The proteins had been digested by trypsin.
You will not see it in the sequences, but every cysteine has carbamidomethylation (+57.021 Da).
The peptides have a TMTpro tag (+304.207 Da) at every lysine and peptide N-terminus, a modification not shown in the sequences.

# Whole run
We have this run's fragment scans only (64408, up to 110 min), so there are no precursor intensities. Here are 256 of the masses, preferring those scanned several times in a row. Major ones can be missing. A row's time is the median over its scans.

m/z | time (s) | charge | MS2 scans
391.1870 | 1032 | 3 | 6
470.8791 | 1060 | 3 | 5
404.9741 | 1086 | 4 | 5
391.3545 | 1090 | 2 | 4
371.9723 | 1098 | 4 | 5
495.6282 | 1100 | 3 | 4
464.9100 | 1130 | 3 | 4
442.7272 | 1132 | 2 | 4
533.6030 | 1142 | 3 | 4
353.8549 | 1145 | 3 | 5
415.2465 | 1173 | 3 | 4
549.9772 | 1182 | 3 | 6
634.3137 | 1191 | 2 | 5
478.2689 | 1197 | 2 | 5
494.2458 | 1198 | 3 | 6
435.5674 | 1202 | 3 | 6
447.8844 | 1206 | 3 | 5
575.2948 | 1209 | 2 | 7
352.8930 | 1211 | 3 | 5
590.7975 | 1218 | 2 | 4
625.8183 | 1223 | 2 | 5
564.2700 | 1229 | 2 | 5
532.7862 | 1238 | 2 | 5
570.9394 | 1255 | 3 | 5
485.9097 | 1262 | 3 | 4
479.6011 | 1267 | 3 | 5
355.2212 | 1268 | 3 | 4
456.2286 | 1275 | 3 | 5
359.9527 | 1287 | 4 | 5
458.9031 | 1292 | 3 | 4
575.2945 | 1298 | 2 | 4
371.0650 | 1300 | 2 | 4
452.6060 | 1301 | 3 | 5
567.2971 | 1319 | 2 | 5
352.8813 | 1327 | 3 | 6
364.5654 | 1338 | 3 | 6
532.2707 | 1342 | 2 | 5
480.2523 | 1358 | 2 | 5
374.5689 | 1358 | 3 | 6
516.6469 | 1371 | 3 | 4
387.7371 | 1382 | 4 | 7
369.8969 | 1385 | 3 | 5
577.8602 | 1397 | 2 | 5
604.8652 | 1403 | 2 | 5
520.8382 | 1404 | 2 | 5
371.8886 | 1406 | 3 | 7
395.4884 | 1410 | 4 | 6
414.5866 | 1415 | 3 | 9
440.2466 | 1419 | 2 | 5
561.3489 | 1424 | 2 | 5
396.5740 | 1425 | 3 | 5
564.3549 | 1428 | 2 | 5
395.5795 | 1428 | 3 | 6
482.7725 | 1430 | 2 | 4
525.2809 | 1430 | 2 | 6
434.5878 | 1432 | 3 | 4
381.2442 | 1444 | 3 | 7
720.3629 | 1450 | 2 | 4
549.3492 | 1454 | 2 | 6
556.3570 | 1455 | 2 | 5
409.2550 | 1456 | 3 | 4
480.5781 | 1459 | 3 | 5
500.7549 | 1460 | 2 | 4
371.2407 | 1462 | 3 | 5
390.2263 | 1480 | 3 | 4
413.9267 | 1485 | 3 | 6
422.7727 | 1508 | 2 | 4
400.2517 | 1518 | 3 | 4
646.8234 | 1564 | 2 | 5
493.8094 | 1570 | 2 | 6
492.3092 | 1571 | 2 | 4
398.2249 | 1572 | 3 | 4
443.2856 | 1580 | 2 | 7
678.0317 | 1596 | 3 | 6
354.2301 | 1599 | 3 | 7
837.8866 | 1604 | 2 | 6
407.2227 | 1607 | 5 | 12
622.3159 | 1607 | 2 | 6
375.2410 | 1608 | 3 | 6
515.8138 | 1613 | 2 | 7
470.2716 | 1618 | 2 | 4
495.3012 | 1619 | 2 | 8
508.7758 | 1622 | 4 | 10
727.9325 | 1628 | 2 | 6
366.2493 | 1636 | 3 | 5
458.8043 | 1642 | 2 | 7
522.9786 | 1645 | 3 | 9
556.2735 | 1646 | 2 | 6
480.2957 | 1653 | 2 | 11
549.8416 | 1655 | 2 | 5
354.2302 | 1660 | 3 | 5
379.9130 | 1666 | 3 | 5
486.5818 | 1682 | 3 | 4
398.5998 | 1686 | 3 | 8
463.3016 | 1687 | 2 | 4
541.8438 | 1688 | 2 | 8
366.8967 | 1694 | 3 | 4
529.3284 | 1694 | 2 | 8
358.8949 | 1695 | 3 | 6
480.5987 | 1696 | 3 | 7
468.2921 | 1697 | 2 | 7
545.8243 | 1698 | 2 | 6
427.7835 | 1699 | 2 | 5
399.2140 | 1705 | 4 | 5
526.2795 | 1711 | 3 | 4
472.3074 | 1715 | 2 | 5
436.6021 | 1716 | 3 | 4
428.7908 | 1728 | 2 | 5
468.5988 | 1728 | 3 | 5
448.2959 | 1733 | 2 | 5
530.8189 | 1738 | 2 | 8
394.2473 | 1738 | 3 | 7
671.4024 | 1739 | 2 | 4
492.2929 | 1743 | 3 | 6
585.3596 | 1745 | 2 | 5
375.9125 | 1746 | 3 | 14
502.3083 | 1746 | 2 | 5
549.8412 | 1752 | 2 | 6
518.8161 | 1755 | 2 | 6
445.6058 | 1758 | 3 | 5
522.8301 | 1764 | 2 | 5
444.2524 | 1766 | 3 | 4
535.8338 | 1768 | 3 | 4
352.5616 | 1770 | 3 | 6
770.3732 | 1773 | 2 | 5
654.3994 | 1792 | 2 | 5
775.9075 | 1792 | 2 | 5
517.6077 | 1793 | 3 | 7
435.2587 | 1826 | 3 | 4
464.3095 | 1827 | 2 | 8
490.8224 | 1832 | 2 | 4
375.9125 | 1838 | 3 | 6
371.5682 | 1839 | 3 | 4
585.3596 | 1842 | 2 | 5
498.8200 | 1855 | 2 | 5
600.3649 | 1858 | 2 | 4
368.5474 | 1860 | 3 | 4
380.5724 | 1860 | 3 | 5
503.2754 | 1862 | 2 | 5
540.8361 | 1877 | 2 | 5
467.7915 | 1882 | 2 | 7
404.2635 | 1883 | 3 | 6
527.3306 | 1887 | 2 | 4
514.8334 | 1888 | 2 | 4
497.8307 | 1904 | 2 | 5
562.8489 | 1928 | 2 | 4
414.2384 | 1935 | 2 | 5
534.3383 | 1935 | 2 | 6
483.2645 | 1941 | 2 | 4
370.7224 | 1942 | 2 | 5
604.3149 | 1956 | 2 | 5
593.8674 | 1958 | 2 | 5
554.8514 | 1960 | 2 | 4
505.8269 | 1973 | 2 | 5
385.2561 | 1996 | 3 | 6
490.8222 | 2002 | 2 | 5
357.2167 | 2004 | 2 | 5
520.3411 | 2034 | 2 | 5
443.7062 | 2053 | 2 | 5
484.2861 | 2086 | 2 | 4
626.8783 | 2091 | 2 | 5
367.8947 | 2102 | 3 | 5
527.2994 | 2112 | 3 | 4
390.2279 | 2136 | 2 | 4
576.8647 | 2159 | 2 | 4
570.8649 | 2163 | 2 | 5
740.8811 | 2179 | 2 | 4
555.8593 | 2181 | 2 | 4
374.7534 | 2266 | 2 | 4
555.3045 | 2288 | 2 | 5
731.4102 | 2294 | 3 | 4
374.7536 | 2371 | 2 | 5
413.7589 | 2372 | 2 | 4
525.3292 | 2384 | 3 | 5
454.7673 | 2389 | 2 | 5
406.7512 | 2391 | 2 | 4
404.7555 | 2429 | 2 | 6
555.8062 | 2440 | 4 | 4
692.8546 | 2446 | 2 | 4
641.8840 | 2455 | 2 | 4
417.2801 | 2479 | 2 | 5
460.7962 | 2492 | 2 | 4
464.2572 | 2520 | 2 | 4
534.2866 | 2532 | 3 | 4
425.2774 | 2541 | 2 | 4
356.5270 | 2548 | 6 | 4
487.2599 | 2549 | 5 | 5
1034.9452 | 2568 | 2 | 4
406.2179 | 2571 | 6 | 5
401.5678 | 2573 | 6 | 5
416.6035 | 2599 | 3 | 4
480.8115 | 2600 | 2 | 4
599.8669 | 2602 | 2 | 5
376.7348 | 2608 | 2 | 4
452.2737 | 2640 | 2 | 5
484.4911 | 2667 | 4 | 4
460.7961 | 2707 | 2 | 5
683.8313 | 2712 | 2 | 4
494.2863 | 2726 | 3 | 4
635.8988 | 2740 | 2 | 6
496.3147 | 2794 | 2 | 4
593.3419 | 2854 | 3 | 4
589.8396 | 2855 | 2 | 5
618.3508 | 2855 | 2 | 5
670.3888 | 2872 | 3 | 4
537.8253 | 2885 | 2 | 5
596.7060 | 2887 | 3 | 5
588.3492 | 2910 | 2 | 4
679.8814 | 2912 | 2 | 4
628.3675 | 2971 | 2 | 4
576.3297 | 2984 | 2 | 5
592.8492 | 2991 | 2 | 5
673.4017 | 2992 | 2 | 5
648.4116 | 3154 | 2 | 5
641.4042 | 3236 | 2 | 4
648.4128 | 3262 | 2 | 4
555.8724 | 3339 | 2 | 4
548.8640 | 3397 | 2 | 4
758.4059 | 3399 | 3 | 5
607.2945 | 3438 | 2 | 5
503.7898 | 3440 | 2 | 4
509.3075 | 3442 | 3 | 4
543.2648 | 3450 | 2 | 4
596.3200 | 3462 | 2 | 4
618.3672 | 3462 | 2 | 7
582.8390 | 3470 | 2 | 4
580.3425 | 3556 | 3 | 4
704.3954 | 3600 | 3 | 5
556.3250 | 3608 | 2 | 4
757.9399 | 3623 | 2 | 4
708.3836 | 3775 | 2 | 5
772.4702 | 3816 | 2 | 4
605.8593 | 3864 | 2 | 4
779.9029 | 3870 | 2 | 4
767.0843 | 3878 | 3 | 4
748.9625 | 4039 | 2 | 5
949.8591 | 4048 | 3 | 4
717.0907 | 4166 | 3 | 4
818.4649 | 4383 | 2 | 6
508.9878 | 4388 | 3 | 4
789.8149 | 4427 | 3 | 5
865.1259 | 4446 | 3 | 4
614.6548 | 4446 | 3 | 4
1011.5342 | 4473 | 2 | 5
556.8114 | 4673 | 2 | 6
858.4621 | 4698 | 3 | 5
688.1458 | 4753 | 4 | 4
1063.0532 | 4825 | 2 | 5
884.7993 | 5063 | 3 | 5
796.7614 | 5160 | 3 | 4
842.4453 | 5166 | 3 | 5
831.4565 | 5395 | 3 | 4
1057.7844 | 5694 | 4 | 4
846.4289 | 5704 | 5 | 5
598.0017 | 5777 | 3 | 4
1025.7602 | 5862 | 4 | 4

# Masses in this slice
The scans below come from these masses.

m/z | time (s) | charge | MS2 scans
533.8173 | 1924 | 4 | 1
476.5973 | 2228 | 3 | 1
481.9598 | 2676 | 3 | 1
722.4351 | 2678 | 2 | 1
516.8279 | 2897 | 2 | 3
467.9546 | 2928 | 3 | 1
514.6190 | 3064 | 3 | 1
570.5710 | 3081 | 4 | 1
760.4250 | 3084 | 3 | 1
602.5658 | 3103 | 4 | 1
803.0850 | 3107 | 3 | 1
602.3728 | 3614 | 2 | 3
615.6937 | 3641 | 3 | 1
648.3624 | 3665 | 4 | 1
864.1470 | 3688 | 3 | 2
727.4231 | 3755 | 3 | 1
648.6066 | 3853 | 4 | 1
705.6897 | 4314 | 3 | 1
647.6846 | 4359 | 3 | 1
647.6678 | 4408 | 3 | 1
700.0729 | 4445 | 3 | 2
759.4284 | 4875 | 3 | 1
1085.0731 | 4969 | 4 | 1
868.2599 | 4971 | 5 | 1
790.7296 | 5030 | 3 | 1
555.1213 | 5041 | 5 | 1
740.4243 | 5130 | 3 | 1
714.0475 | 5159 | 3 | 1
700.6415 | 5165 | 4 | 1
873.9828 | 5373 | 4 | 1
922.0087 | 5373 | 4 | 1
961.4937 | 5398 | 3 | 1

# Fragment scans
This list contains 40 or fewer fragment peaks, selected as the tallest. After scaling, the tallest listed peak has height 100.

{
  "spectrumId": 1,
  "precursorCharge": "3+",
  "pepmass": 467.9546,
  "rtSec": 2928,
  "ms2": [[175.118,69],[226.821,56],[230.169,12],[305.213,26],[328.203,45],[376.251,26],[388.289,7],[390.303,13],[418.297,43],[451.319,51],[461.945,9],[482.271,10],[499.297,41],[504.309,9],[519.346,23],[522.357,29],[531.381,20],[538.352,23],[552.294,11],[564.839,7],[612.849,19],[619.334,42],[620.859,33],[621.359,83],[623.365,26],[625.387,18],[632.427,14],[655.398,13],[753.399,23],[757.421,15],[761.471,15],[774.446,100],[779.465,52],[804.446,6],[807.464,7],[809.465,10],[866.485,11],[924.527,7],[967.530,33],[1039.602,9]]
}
Fragment assignments:
mz,ion
175.118,y1
328.203,y5++
418.297,b1
499.297,y4
967.530,y8-NH3
305.213,intact tag
753.399,y6-NH3
519.346,b2
632.427,b3
390.303,a1
655.398,y5
866.485,y7-NH3
482.271,y4-NH3
461.945,prec-H2O+++
564.839,b7++
Proposed sequence: ITIN[Deamidated]RPQVR
Confidence: 0.99
Other contenders: none

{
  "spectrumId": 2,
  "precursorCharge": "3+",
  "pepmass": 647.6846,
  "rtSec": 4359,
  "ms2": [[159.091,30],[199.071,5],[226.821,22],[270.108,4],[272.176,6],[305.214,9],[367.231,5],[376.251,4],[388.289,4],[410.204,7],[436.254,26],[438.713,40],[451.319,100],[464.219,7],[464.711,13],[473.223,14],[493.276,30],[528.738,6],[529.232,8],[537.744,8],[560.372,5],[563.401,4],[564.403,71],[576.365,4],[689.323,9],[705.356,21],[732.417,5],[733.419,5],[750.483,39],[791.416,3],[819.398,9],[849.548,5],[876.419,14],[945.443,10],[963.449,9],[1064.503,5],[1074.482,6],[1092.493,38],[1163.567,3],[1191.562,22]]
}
Fragment assignments:
mz,ion
451.319,y1
564.403,y2
750.483,y3
1092.493,b8
159.091,imm W
493.276,b2
436.254,b1
1191.562,b9
705.356,b4
876.419,b6
945.443,b7-H2O
819.398,b5
305.214,intact tag
963.449,b7
1074.482,b8-H2O
367.231,y3-NH3++
1064.503,a8
849.548,y4
270.108,internal GPD
1163.567,a9
Proposed sequence: MGPDNGSEVWLK
Confidence: 0.99
Other contenders: none

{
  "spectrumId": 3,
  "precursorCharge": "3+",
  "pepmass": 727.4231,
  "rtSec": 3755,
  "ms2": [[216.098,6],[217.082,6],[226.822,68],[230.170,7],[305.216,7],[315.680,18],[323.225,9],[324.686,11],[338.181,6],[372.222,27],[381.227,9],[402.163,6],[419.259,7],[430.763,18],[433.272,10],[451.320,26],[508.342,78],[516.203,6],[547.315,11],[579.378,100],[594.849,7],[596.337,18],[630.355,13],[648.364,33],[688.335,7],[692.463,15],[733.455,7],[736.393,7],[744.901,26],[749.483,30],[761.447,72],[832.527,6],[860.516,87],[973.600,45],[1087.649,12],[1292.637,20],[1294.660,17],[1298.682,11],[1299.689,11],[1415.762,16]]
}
Fragment assignments:
mz,ion
579.378,y3
860.516,b5
508.342,y2
761.447,b4
973.600,b6
648.364,b3
749.483,y5
451.320,y1
430.763,y6-NH3++
692.463,y4
630.355,b3-H2O
1087.649,b7
547.315,b2
419.259,b1
305.216,intact tag
733.455,a4
217.082,internal TD
402.163,internal TDQG
216.098,internal NT
832.527,a5
Proposed sequence: NQTIVINTDQGIAGK
Confidence: 0.99
Other contenders: none

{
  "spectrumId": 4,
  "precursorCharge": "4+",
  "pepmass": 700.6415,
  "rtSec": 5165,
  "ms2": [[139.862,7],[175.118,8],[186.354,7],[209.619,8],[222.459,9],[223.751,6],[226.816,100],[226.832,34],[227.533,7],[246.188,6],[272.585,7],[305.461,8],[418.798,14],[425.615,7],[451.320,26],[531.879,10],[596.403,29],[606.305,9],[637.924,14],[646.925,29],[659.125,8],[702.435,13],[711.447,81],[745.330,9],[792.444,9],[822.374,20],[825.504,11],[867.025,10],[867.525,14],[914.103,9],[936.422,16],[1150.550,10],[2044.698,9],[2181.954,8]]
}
Fragment assignments:
mz,ion
711.447,b7++
596.403,b5++
646.925,b6++
822.374,y7
936.422,y8
418.798,b2++
867.525,b10-NH3++
637.924,b6-H2O++
702.435,b7-H2O++
825.504,b9++
867.025,b10-H2O++
1150.550,y10
531.879,b4++
606.305,y5
175.118,y1
Proposed sequence: KVLLETEVETLNSEMNSVR
Confidence: 0.99
Other contenders: none

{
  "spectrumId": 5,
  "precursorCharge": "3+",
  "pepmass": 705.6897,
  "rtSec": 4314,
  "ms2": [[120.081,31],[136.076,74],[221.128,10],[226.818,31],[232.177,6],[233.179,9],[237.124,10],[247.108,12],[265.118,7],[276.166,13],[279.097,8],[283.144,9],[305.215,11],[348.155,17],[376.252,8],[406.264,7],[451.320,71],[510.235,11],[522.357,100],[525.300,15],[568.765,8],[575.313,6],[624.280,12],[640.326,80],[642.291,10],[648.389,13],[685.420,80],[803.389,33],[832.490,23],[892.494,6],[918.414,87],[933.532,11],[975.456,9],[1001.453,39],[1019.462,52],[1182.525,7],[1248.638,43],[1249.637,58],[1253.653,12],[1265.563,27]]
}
Fragment assignments:
mz,ion
522.357,y2
918.414,b5
640.326,b3
685.420,y3
136.076,imm Y
451.320,y1
1019.462,b6
1001.453,b6-H2O
803.389,b4
120.081,imm F
1265.563,b8-H2O
832.490,y4
525.300,b2
247.108,internal TY-H2O
933.532,y5
305.215,intact tag
237.124,internal TY-CO
279.097,internal YD
1182.525,b7
265.118,internal TY
Proposed sequence: GYDYDTYTFYAK
Confidence: 0.99
Other contenders: none

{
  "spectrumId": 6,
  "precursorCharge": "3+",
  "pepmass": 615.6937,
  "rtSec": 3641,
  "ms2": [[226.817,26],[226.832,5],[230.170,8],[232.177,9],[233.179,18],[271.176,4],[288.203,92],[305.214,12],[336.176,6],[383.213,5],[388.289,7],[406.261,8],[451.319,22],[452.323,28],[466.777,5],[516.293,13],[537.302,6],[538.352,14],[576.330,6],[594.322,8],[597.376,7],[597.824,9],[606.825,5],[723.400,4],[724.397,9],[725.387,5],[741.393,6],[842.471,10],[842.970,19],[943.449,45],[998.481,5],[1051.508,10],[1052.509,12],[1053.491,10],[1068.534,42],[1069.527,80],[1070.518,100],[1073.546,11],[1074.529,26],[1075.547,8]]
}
Fragment assignments:
mz,ion
451.319,y1
538.352,y2
516.293,b7++
305.214,intact tag
597.824,b8++
Proposed sequence: ARDEAIAYLSK
Confidence: 0.90
Other contenders: none

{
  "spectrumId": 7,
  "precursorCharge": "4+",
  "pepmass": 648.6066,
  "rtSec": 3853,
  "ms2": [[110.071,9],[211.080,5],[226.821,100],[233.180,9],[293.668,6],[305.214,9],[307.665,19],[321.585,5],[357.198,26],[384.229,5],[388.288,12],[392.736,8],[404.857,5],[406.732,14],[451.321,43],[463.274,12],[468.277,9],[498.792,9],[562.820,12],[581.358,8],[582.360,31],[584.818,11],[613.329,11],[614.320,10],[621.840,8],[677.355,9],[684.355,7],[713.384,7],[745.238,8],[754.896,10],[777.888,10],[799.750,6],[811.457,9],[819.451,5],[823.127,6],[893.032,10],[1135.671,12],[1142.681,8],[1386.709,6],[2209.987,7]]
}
Fragment assignments:
mz,ion
451.321,y1
582.360,y2
357.198,b4++
307.665,b3++
406.732,b5++
463.274,b6++
613.329,b10++
584.818,b9++
614.320,b3
677.355,b11++
110.071,imm H
498.792,b7++
305.214,intact tag
713.384,b4
Proposed sequence: N[Deamidated]GHVVIAGDGQATLGNTVMK
Confidence: 0.95
Other contenders: none

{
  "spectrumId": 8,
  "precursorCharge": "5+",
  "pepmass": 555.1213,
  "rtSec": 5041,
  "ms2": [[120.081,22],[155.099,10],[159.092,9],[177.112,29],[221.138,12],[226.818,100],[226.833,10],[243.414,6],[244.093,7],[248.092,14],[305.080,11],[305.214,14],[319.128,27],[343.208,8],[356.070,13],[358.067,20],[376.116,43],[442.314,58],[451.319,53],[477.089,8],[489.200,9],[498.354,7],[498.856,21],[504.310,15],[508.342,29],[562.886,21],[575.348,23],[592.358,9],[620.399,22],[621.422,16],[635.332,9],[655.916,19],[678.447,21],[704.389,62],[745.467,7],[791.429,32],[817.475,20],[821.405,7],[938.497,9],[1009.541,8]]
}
Fragment assignments:
mz,ion
704.389,b5
442.314,y2++
451.319,y1
376.116,internal MED
575.348,b4
620.399,y5++
562.886,y4++
498.856,y3++
817.475,b6
655.916,y6++
504.310,b3
305.214,intact tag
489.200,internal MEDL
Proposed sequence: AAGAELVGMEDLADQIKK
Confidence: 0.99
Other contenders: none

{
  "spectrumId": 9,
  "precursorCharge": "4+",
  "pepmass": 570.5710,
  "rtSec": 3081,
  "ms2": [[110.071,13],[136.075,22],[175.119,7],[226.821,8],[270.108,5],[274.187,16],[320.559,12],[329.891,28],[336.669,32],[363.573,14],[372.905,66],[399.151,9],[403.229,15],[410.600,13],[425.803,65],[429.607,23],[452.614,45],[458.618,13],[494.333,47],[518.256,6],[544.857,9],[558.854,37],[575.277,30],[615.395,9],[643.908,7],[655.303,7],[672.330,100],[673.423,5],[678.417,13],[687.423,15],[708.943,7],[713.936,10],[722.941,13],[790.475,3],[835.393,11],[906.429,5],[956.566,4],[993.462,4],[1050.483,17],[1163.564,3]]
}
Fragment assignments:
mz,ion
672.330,y6
372.905,b4+++
425.803,b2++
494.333,b3++
558.854,b4++
336.669,y6++
575.277,y5
329.891,b3+++
429.607,b6+++
136.075,imm Y
1050.483,y10
274.187,y2
687.423,b7++
403.229,y3
410.600,b5+++
678.417,b7-H2O++
458.618,b7+++
110.071,imm H
722.941,b8++
835.393,y7
713.936,b8-H2O++
399.151,internal PGDE
615.395,b5++
643.908,b6++
655.303,y6-NH3
175.119,y1
518.256,y4
270.108,internal PGD
906.429,y8
993.462,y9
1163.564,y11
Proposed sequence: IKHEIGSAYPGDEVR
Confidence: 0.99
Other contenders: none

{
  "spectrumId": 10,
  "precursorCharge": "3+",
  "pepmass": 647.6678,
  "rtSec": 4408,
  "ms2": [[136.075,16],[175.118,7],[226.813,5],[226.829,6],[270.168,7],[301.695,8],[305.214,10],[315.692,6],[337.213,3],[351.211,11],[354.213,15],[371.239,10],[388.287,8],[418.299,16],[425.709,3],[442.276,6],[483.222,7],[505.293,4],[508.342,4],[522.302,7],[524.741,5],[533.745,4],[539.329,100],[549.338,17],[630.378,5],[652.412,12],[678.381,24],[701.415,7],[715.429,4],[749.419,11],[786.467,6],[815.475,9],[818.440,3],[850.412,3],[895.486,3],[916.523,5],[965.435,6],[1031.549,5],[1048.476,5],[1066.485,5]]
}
Fragment assignments: -
Proposed sequence: unidentified

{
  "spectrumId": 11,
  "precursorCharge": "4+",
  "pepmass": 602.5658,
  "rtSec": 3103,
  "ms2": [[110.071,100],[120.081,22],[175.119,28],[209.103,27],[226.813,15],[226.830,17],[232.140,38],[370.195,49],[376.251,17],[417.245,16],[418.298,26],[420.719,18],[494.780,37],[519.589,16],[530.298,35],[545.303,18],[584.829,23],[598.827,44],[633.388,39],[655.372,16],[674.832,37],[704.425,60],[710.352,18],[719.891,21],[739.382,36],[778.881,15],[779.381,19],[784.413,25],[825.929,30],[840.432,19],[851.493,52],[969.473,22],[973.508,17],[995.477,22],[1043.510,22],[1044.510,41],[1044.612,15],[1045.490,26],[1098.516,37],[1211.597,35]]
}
Fragment assignments:
mz,ion
110.071,imm H
704.425,b4
851.493,b5
370.195,y6++
598.827,b8++
633.388,b3
1098.516,y9
494.780,b6++
674.832,y11++
739.382,y6
530.298,b7++
1211.597,y10
825.929,b12-H2O++
175.119,y1
209.103,internal HA
418.298,b1
784.413,b11++
969.473,y8
995.477,y17++
120.081,imm F
719.891,b10++
779.381,y13++ 13C
840.432,y7
710.352,y12++
545.303,y4
420.719,y7++
519.589,y13+++
417.245,y3
655.372,b9++
778.881,y13++
Proposed sequence: LSQAFHAHLEETHGQIER
Confidence: 0.99
Other contenders: none

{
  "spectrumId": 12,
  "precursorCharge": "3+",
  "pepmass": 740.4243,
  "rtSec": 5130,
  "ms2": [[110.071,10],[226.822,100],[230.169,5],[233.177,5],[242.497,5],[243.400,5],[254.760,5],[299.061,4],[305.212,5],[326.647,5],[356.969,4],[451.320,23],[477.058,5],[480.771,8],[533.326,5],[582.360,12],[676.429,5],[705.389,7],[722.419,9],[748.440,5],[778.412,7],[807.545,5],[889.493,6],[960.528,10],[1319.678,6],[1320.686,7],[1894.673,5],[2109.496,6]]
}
Fragment assignments: -
Proposed sequence: unidentified

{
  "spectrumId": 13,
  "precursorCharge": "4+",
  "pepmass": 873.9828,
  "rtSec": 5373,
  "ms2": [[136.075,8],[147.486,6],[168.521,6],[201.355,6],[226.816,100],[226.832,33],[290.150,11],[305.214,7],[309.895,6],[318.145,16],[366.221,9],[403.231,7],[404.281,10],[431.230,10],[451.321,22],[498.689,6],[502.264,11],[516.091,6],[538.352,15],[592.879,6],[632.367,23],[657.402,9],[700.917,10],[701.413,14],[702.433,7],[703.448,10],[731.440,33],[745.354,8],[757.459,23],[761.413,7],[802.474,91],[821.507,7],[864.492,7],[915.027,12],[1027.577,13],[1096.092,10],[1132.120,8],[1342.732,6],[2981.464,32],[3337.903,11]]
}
Fragment assignments:
mz,ion
802.474,b5
731.440,b4
757.459,y8++
632.367,b3
451.321,y1
318.145,internal PGY
538.352,y2
701.413,y7++ 13C
915.027,y11++
502.264,internal PGYIA
700.917,y7++
404.281,b1
431.230,internal PGYI
657.402,y6++
136.075,imm Y
305.214,intact tag
592.879,y5++
Proposed sequence: VNNVAPGYIATEMTDVLSEDVKSK
Confidence: 0.99
Other contenders: none

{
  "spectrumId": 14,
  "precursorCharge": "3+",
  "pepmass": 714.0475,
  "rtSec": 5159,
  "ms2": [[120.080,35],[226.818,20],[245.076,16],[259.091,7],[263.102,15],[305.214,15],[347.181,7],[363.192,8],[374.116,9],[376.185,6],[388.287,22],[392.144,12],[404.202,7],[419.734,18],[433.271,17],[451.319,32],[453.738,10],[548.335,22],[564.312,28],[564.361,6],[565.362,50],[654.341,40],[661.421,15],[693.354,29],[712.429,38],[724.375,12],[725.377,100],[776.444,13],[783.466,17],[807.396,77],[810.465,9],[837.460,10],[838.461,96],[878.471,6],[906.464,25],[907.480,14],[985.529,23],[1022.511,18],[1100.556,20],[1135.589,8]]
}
Fragment assignments:
mz,ion
725.377,b4
838.461,b5
565.362,y2
654.341,b3
712.429,y3
120.080,imm F
451.319,y1
985.529,b6
548.335,y2-NH3
1100.556,b7
783.466,y4
245.076,internal DE
305.214,intact tag
263.102,internal FD
392.144,internal FDE
810.465,a5
376.185,internal LFD
Proposed sequence: SFDALFDEQAFNK
Confidence: 0.99
Other contenders: none

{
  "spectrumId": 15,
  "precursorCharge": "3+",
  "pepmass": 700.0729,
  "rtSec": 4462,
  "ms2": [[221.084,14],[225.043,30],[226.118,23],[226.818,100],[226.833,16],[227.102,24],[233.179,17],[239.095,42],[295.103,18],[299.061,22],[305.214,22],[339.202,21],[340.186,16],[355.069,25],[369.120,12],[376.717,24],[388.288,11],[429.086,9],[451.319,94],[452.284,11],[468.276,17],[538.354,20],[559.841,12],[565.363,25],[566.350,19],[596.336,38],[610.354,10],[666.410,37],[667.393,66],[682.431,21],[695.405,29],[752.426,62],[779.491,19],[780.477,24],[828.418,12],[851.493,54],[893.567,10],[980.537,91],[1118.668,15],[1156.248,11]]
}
Fragment assignments:
mz,ion
451.319,y1
980.537,b6
667.393,y3
752.426,b4
851.493,b5
596.336,b2
695.405,b3
227.102,internal EP
780.477,y4
226.118,internal PQ
305.214,intact tag
339.202,internal PQL
566.350,y2
468.276,b1
1118.668,y7
559.841,y7++
452.284,internal PQLL
893.567,y5
Proposed sequence: YQVGVEPQLLTN[Deamidated]K
Confidence: 0.90
Other contenders: none

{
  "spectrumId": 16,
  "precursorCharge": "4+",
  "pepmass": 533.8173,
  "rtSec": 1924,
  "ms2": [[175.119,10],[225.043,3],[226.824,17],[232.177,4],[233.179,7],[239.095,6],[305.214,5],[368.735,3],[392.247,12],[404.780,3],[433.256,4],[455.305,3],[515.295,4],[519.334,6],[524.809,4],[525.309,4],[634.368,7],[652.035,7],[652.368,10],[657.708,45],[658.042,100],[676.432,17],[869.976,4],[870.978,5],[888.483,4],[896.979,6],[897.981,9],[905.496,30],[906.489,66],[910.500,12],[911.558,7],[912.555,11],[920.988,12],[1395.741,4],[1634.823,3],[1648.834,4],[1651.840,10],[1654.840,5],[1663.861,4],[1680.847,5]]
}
Fragment assignments:
mz,ion
175.119,y1
519.334,b4++
305.214,intact tag
433.256,y4++
1395.741,y9
404.780,b2++
455.305,b3++
368.735,y3++
Proposed sequence: KATQTEEKER
Confidence: 0.90
Other contenders: none

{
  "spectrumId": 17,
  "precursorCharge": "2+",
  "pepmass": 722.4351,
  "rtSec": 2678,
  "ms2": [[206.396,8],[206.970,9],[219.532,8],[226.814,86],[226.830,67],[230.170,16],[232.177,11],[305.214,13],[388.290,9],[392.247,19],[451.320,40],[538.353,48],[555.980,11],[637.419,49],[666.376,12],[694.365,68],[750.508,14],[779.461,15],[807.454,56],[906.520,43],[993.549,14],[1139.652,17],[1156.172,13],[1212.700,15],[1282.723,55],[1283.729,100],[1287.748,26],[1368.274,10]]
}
Fragment assignments:
mz,ion
694.365,b4
807.454,b5
637.419,y3
538.353,y2
906.520,b6
451.320,y1
392.247,b1
779.461,a5
750.508,y4
993.549,b7
305.214,intact tag
666.376,a4
Proposed sequence: SSSQIVSK
Confidence: 0.99
Other contenders: none

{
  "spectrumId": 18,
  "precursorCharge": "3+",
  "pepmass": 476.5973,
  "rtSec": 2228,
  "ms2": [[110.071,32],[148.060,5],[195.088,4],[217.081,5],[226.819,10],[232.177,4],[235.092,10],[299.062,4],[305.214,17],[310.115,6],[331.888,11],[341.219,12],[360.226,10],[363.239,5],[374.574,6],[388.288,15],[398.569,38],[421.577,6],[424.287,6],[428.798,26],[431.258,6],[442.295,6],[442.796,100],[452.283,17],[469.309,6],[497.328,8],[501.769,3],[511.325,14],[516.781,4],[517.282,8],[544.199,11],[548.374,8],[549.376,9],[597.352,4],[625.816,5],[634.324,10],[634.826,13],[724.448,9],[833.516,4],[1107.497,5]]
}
Fragment assignments:
mz,ion
442.796,b2++
110.071,imm H
305.214,intact tag
452.283,b1
511.325,b3++
544.199,y5
235.092,y2
424.287,a1
310.115,internal HGD
148.060,y1
217.081,y2-H2O
597.352,b5++
195.088,internal HG
Proposed sequence: FKHGDSE
Confidence: 0.99
Other contenders: none

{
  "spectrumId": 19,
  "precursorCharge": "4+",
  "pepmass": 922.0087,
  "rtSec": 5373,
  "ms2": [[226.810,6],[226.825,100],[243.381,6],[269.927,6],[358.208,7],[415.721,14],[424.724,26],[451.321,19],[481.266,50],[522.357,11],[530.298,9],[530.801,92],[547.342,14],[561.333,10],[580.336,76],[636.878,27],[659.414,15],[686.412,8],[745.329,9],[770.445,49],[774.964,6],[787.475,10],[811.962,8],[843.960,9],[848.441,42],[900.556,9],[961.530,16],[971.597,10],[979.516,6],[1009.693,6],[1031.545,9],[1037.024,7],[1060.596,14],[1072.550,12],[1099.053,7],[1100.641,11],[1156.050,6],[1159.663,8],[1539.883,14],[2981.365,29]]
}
Fragment assignments:
mz,ion
770.445,y11++
848.441,b6
451.321,y1
961.530,b7
659.414,y3
1060.596,b8
1539.883,y11
1072.550,y17++
1100.641,y7
522.357,y2
787.475,y4
971.597,y6
561.333,b3
900.556,y5
843.960,y12++
1159.663,b9
811.962,y12-CH4SO++
1037.024,y16++
1099.053,y18-H2O++
979.516,y15++
Proposed sequence: GAQATDIVVLVVAADDGVM[Oxidation]PQTIEAIQHAK
Confidence: 0.99
Other contenders: none

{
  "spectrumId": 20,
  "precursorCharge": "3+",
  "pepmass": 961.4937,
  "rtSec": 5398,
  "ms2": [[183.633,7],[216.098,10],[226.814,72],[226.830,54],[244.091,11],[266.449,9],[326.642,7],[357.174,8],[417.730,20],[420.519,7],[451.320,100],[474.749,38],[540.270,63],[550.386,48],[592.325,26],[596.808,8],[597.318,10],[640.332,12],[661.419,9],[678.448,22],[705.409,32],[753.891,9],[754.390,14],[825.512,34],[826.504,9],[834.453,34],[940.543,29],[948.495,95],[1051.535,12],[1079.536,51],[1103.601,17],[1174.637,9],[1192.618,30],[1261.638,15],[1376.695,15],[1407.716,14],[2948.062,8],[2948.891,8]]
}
Fragment assignments:
mz,ion
451.320,y1
948.495,b6
1079.536,b7
550.386,y2
834.453,b5
825.512,y4
705.409,b4
1192.618,b8
940.543,y5
592.325,b3
678.448,y3
1103.601,y6
1261.638,b9-H2O
1376.695,y9
1407.716,b10
1051.535,a7
244.091,internal EN
216.098,internal SQ
1174.637,y7
661.419,y3-NH3
357.174,internal LEN
Proposed sequence: TGELENMLSQVSDAYDFQVK
Confidence: 0.99
Other contenders: none

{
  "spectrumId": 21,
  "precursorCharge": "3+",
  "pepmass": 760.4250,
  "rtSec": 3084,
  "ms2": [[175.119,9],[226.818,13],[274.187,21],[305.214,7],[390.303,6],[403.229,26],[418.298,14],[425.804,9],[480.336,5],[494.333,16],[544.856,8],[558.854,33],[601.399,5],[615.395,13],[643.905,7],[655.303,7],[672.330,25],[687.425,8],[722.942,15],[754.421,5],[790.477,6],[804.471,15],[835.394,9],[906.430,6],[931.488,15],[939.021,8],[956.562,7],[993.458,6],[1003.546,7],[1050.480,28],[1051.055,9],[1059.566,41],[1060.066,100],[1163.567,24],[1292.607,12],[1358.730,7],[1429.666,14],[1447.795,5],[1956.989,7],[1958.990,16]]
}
Same neutral mass as scan 9, at another charge and at about the same time. The peaks in common include scan 9's y2, y3, y6, y7, y8, y9, y10 and y11.
Fragment assignments:
mz,ion
558.854,b4++
1050.480,y10
403.229,y3
672.330,y6
1163.567,y11
274.187,y2
494.333,b3++
804.471,b9++
722.942,b8++
931.488,y14++
1429.666,y13
418.298,b1
615.395,b5++
1292.607,y12
175.119,y1
835.394,y7
425.804,b2++
939.021,b12++
687.425,b7++
305.214,intact tag
1003.546,b13++
643.905,b6++
655.303,y6-NH3
906.430,y8
993.458,y9
390.303,a1
754.421,prec-H2O+++
Proposed sequence: IKHEIGSAYPGDEVR
Confidence: 0.99
Other contenders: none

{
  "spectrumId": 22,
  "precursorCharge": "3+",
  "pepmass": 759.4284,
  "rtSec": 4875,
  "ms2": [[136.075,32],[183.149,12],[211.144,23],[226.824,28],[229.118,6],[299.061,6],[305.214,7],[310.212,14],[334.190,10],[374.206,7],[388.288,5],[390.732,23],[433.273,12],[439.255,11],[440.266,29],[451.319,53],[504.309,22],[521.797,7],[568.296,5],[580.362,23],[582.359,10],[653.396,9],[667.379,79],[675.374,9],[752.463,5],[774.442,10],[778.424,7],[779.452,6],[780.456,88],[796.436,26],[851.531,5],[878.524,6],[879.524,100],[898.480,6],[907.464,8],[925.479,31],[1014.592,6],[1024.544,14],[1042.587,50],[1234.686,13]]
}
Fragment assignments:
mz,ion
879.524,b5
780.456,b4
667.379,b3
451.319,y1
1042.587,b6
136.075,imm Y
925.479,y5
796.436,y4
580.362,y2
211.144,internal PL
504.309,b2
1024.544,y6
310.212,internal PLV
1234.686,y8
183.149,internal PL-CO
433.273,b1
439.255,internal PLVE
907.464,y5-H2O
374.206,internal YPL
305.214,intact tag
778.424,y4-H2O
1014.592,a6
229.118,internal VE
568.296,internal PLVEE
752.463,a4
851.531,a5
Proposed sequence: QAYIVYPLVEESEK
Confidence: 0.99
Other contenders: none

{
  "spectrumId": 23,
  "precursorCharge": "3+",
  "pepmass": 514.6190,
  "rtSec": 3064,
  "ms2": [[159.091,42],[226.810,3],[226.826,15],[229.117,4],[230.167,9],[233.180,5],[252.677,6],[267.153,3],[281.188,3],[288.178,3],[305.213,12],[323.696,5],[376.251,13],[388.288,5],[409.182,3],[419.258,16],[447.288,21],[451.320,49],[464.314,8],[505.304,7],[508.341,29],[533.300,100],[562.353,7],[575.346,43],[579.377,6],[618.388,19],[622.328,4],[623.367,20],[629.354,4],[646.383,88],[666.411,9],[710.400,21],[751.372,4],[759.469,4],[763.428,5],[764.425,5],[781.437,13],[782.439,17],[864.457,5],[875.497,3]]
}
Fragment assignments:
mz,ion
646.383,b4
451.320,y1
575.346,b3
159.091,imm W
508.341,y2
447.288,b2
710.400,y4
623.367,y3
618.388,a4
376.251,b1
305.213,intact tag
629.354,b4-NH3
Proposed sequence: AAQAWSDGK
Confidence: 0.90
Other contenders: none

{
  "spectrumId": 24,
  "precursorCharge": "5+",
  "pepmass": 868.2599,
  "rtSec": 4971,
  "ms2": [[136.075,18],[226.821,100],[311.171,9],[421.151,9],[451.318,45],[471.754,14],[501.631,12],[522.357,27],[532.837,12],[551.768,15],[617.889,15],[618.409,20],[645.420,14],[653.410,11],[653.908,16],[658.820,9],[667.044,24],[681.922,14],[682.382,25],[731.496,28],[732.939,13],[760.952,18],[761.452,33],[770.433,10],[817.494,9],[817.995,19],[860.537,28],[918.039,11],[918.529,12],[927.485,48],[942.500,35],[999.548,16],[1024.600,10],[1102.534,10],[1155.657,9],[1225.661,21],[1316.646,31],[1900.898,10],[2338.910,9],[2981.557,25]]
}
Fragment assignments:
mz,ion
927.485,y8
761.452,b11++ 13C
1316.646,y11
760.952,b11++
136.075,imm Y
999.548,b15++
653.908,b8++ 13C
617.889,b7++
681.922,b9++
532.837,b5++
653.410,b8++
918.039,b14++
658.820,y11++
817.494,b12++
Proposed sequence: KGGVNVAAGTGISNYINTIPVEEQPEYPGNLELER
Confidence: 0.90
Other contenders: none

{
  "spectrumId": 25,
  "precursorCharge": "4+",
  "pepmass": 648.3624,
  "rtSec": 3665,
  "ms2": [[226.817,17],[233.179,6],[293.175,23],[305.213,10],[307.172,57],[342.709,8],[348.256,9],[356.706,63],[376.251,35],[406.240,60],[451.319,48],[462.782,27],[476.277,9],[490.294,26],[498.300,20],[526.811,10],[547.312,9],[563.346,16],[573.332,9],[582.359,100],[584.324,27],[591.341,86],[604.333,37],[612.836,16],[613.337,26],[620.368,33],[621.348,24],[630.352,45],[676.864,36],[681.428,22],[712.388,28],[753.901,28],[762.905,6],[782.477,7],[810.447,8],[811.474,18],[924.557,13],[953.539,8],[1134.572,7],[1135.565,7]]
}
Relative to scan 7, this peptide measures about 0.98 Da lighter. Shared peaks include that scan's y1 and y2. Shifted by that mass, divided by the ion's charge: scan 7's b3 to 613.337, b3++ to 307.172, b4++ to 356.706, b5++ to 406.240, b6++ to 462.782.
Fragment assignments:
mz,ion
582.359,y2
356.706,b4++
406.240,b5++
307.172,b3++
451.319,y1
676.864,b11++
753.901,b13-H2O++
712.388,b12++
462.782,b6++
584.324,b9++
613.337,b3
681.428,y3
498.300,b7++
811.474,b5
612.836,b10++
924.557,b6
526.811,b8++
305.213,intact tag
476.277,b2
953.539,y6
810.447,b14-H2O++
782.477,y4
762.905,b13++
Proposed sequence: NGHVVIAGDGQATLGNTVMK
Confidence: 0.99
Other contenders: none

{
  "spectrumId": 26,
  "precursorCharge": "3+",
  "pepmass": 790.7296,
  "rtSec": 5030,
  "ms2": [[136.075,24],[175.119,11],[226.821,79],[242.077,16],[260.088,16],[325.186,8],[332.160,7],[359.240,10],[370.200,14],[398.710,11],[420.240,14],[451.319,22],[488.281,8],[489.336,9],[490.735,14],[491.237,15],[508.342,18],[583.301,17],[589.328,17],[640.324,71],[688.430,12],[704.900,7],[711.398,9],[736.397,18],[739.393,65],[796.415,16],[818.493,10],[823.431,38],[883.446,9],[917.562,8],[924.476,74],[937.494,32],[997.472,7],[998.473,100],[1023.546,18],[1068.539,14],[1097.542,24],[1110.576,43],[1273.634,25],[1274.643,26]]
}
Fragment assignments:
mz,ion
998.473,b7
924.476,y8
640.324,b3
739.393,b4
1110.576,y10
823.431,y7
1274.643,y11 13C
1273.634,y11
1097.542,b8
136.075,imm Y
736.397,y6
1023.546,y9
589.328,y5
583.301,b2
260.088,internal GSD
796.415,b5
242.077,internal GSD-H2O
420.240,b1
175.119,y1
359.240,y3
883.446,b6
711.398,a4
488.281,y4
Proposed sequence: DYGVGSDVYSVTSFTELAR
Confidence: 0.99
Other contenders: none

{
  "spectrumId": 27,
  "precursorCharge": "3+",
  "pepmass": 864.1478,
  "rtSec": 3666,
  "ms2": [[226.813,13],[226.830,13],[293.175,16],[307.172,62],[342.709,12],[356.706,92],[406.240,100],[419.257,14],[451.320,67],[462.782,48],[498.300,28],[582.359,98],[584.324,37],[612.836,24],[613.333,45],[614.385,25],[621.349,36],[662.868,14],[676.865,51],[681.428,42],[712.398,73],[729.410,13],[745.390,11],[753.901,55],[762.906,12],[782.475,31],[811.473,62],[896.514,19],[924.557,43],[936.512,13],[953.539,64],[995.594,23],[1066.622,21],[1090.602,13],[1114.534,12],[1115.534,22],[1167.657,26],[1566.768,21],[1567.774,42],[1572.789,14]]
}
The same neutral mass as scan 25, in a different charge state and at about the same time. Recurring here: that scan's b10++, b11++, b13++, y1, y2, y3, y4 and y6.
Fragment assignments:
mz,ion
406.240,b5++
582.359,y2
356.706,b4++
712.398,b4
451.320,y1
953.539,y6
811.473,b5
307.172,b3++
753.901,b13-H2O++
676.865,b11++
462.782,b6++
613.333,b3
924.557,b6
681.428,y3
584.324,b9++
782.475,y4
498.300,b7++
612.836,b10++
995.594,b7
1066.622,y7
896.514,y5
419.257,b1
936.512,y6-NH3
762.906,b13++
Proposed sequence: NGHVVIAGDGQATLGNTVMK
Confidence: 0.99
Other contenders: none

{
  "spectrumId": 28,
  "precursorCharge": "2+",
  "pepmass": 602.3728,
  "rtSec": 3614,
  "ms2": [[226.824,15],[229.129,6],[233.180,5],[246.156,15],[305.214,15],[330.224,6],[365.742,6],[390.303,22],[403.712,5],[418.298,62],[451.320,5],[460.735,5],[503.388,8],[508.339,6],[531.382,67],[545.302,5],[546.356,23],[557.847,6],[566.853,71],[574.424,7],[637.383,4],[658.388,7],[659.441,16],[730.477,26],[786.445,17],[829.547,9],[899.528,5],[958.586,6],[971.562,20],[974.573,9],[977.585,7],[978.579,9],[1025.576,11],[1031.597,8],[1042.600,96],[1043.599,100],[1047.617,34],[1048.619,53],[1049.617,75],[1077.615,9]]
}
Fragment assignments:
mz,ion
418.298,b1
730.477,b4
546.356,b2
390.303,a1
786.445,y7
659.441,b3
305.214,intact tag
246.156,y2
829.547,b5
658.388,y6
557.847,b7++
958.586,b6
229.129,y2-NH3
545.302,y5
Proposed sequence: IQIAVERA
Confidence: 0.99
Other contenders: none

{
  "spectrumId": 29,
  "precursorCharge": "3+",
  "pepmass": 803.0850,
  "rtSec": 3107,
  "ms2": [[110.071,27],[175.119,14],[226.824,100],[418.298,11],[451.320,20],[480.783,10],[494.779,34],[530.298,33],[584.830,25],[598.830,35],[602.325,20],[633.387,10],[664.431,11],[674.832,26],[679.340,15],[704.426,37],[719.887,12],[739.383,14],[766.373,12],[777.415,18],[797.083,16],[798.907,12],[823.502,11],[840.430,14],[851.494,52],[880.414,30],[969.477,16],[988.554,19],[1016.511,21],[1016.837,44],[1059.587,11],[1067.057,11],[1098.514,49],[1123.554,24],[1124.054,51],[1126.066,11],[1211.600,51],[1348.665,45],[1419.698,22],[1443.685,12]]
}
Same neutral mass as scan 11, in a different charge state and at about the same time. The peaks in common include scan 11's b10++, y1, y6, y7, y8, y9, y10 and y11++.
Fragment assignments:
mz,ion
851.494,b5
1211.600,y10
1098.514,y9
1348.665,y11
704.426,b4
598.830,b8++
494.779,b6++
530.298,b7++
110.071,imm H
674.832,y11++
1419.698,y12
602.325,y5
988.554,b6
797.083,prec-H2O+++
969.477,y8
840.430,y7
739.383,y6
175.119,y1
719.887,b10++
1059.587,b7
418.298,b1
823.502,a5
633.387,b3
Proposed sequence: LSQAFHAHLEETHGQIER
Confidence: 0.99
Other contenders: none

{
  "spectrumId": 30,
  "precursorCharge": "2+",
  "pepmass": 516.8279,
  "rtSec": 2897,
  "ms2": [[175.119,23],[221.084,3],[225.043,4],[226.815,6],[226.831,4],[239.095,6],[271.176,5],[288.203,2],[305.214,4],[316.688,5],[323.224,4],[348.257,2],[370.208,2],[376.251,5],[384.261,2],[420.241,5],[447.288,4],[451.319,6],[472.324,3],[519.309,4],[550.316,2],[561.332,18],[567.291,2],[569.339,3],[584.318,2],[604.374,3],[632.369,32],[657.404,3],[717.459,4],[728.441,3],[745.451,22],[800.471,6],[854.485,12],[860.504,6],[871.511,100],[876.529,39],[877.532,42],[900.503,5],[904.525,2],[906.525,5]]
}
Fragment assignments:
mz,ion
632.369,b4
175.119,y1
745.451,b5
561.332,b3
271.176,y2-NH3
376.251,b1
447.288,b2
305.214,intact tag
717.459,a5
657.404,y6
472.324,y4
569.339,y5-NH3
604.374,a4
288.203,y2
348.257,a1
370.208,internal ANAL
384.261,y3-NH3
Proposed sequence: AANALIR
Confidence: 0.99
Other contenders: none

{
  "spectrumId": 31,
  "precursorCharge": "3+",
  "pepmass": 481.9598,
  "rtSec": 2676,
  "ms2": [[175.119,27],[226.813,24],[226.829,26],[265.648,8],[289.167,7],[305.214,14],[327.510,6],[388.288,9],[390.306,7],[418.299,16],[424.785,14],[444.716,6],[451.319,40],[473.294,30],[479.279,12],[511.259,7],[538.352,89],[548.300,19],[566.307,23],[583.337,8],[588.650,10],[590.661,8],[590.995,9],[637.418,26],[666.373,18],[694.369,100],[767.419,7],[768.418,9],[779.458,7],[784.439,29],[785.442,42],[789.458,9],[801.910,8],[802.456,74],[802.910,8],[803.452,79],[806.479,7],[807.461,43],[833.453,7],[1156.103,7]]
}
Same neutral mass as scan 17, in a different charge state and at about the same time. Shared peaks include scan 17's b4, b5, y1, y2 and y3.
Fragment assignments:
mz,ion
694.369,b4
538.352,y2
807.461,b5
451.319,y1
637.418,y3
566.307,b3
548.300,b3-H2O
666.373,a4
305.214,intact tag
479.279,b2
779.458,a5
Proposed sequence: SSSQIVSK
Confidence: 0.99
Other contenders: none

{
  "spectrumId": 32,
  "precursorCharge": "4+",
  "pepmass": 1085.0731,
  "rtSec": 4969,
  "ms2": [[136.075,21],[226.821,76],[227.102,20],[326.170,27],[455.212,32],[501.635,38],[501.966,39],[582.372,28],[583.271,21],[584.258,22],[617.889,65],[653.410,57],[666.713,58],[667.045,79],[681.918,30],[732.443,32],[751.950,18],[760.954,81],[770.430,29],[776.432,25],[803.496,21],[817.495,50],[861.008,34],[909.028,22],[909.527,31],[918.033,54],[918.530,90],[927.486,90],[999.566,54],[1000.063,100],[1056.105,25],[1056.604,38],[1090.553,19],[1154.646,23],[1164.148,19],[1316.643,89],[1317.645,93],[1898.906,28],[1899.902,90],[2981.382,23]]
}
Same neutral mass as scan 24, in a different charge state and at about the same time. Shared peaks include scan 24's b8++, b9++, b11++, b12++, b14++, b15++, y8 and y11.
Fragment assignments:
mz,ion
1000.063,b15++ 13C
1317.645,y11 13C
927.486,y8
918.530,b14++ 13C
1316.643,y11
760.954,b11++
617.889,b7++
653.410,b8++
999.566,b15++
918.033,b14++
817.495,b12++
1056.604,b16++ 13C
861.008,b13++
732.443,b10++
455.212,internal PVEE
909.527,b14-NH3++
681.918,b9++
1898.906,y16
582.372,b6++
326.170,internal PVE
1056.105,b16++
1154.646,b18-H2O++
909.028,b14-H2O++
136.075,imm Y
583.271,internal PVEEQ
227.102,internal PE
1090.553,y9
751.950,b11-H2O++
Proposed sequence: KGGVNVAAGTGISNYINTIPVEEQPEYPGNLELER
Confidence: 0.90
Other contenders: none

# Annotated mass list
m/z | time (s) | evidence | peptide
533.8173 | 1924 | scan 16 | KATQTEEKER
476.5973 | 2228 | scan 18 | FKHGDSE
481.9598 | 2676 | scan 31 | SSSQIVSK
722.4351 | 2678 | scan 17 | SSSQIVSK
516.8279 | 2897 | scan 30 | AANALIR
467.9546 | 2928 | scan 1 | ITIN[Deamidated]RPQVR
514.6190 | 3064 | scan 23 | AAQAWSDGK
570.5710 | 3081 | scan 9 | IKHEIGSAYPGDEVR
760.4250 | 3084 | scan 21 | IKHEIGSAYPGDEVR
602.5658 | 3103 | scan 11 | LSQAFHAHLEETHGQIER
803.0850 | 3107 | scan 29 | LSQAFHAHLEETHGQIER
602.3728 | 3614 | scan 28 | IQIAVERA
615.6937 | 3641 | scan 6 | ARDEAIAYLSK
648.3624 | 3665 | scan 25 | NGHVVIAGDGQATLGNTVMK
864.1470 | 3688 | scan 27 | NGHVVIAGDGQATLGNTVMK
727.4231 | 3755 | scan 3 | NQTIVINTDQGIAGK
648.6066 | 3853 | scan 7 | N[Deamidated]GHVVIAGDGQATLGNTVMK
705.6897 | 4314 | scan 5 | GYDYDTYTFYAK
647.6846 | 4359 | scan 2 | MGPDNGSEVWLK
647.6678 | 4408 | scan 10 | unknown
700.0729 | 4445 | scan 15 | YQVGVEPQLLTN[Deamidated]K
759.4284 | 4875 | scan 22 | QAYIVYPLVEESEK
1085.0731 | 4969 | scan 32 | KGGVNVAAGTGISNYINTIPVEEQPEYPGNLELER
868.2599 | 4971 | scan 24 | KGGVNVAAGTGISNYINTIPVEEQPEYPGNLELER
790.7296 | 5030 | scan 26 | DYGVGSDVYSVTSFTELAR
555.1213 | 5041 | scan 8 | AAGAELVGMEDLADQIKK
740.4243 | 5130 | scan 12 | unknown
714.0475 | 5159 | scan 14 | SFDALFDEQAFNK
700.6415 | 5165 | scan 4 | KVLLETEVETLNSEMNSVR
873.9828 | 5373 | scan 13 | VNNVAPGYIATEMTDVLSEDVKSK
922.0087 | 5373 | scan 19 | GAQATDIVVLVVAADDGVM[Oxidation]PQTIEAIQHAK
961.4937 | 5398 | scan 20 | TGELENMLSQVSDAYDFQVK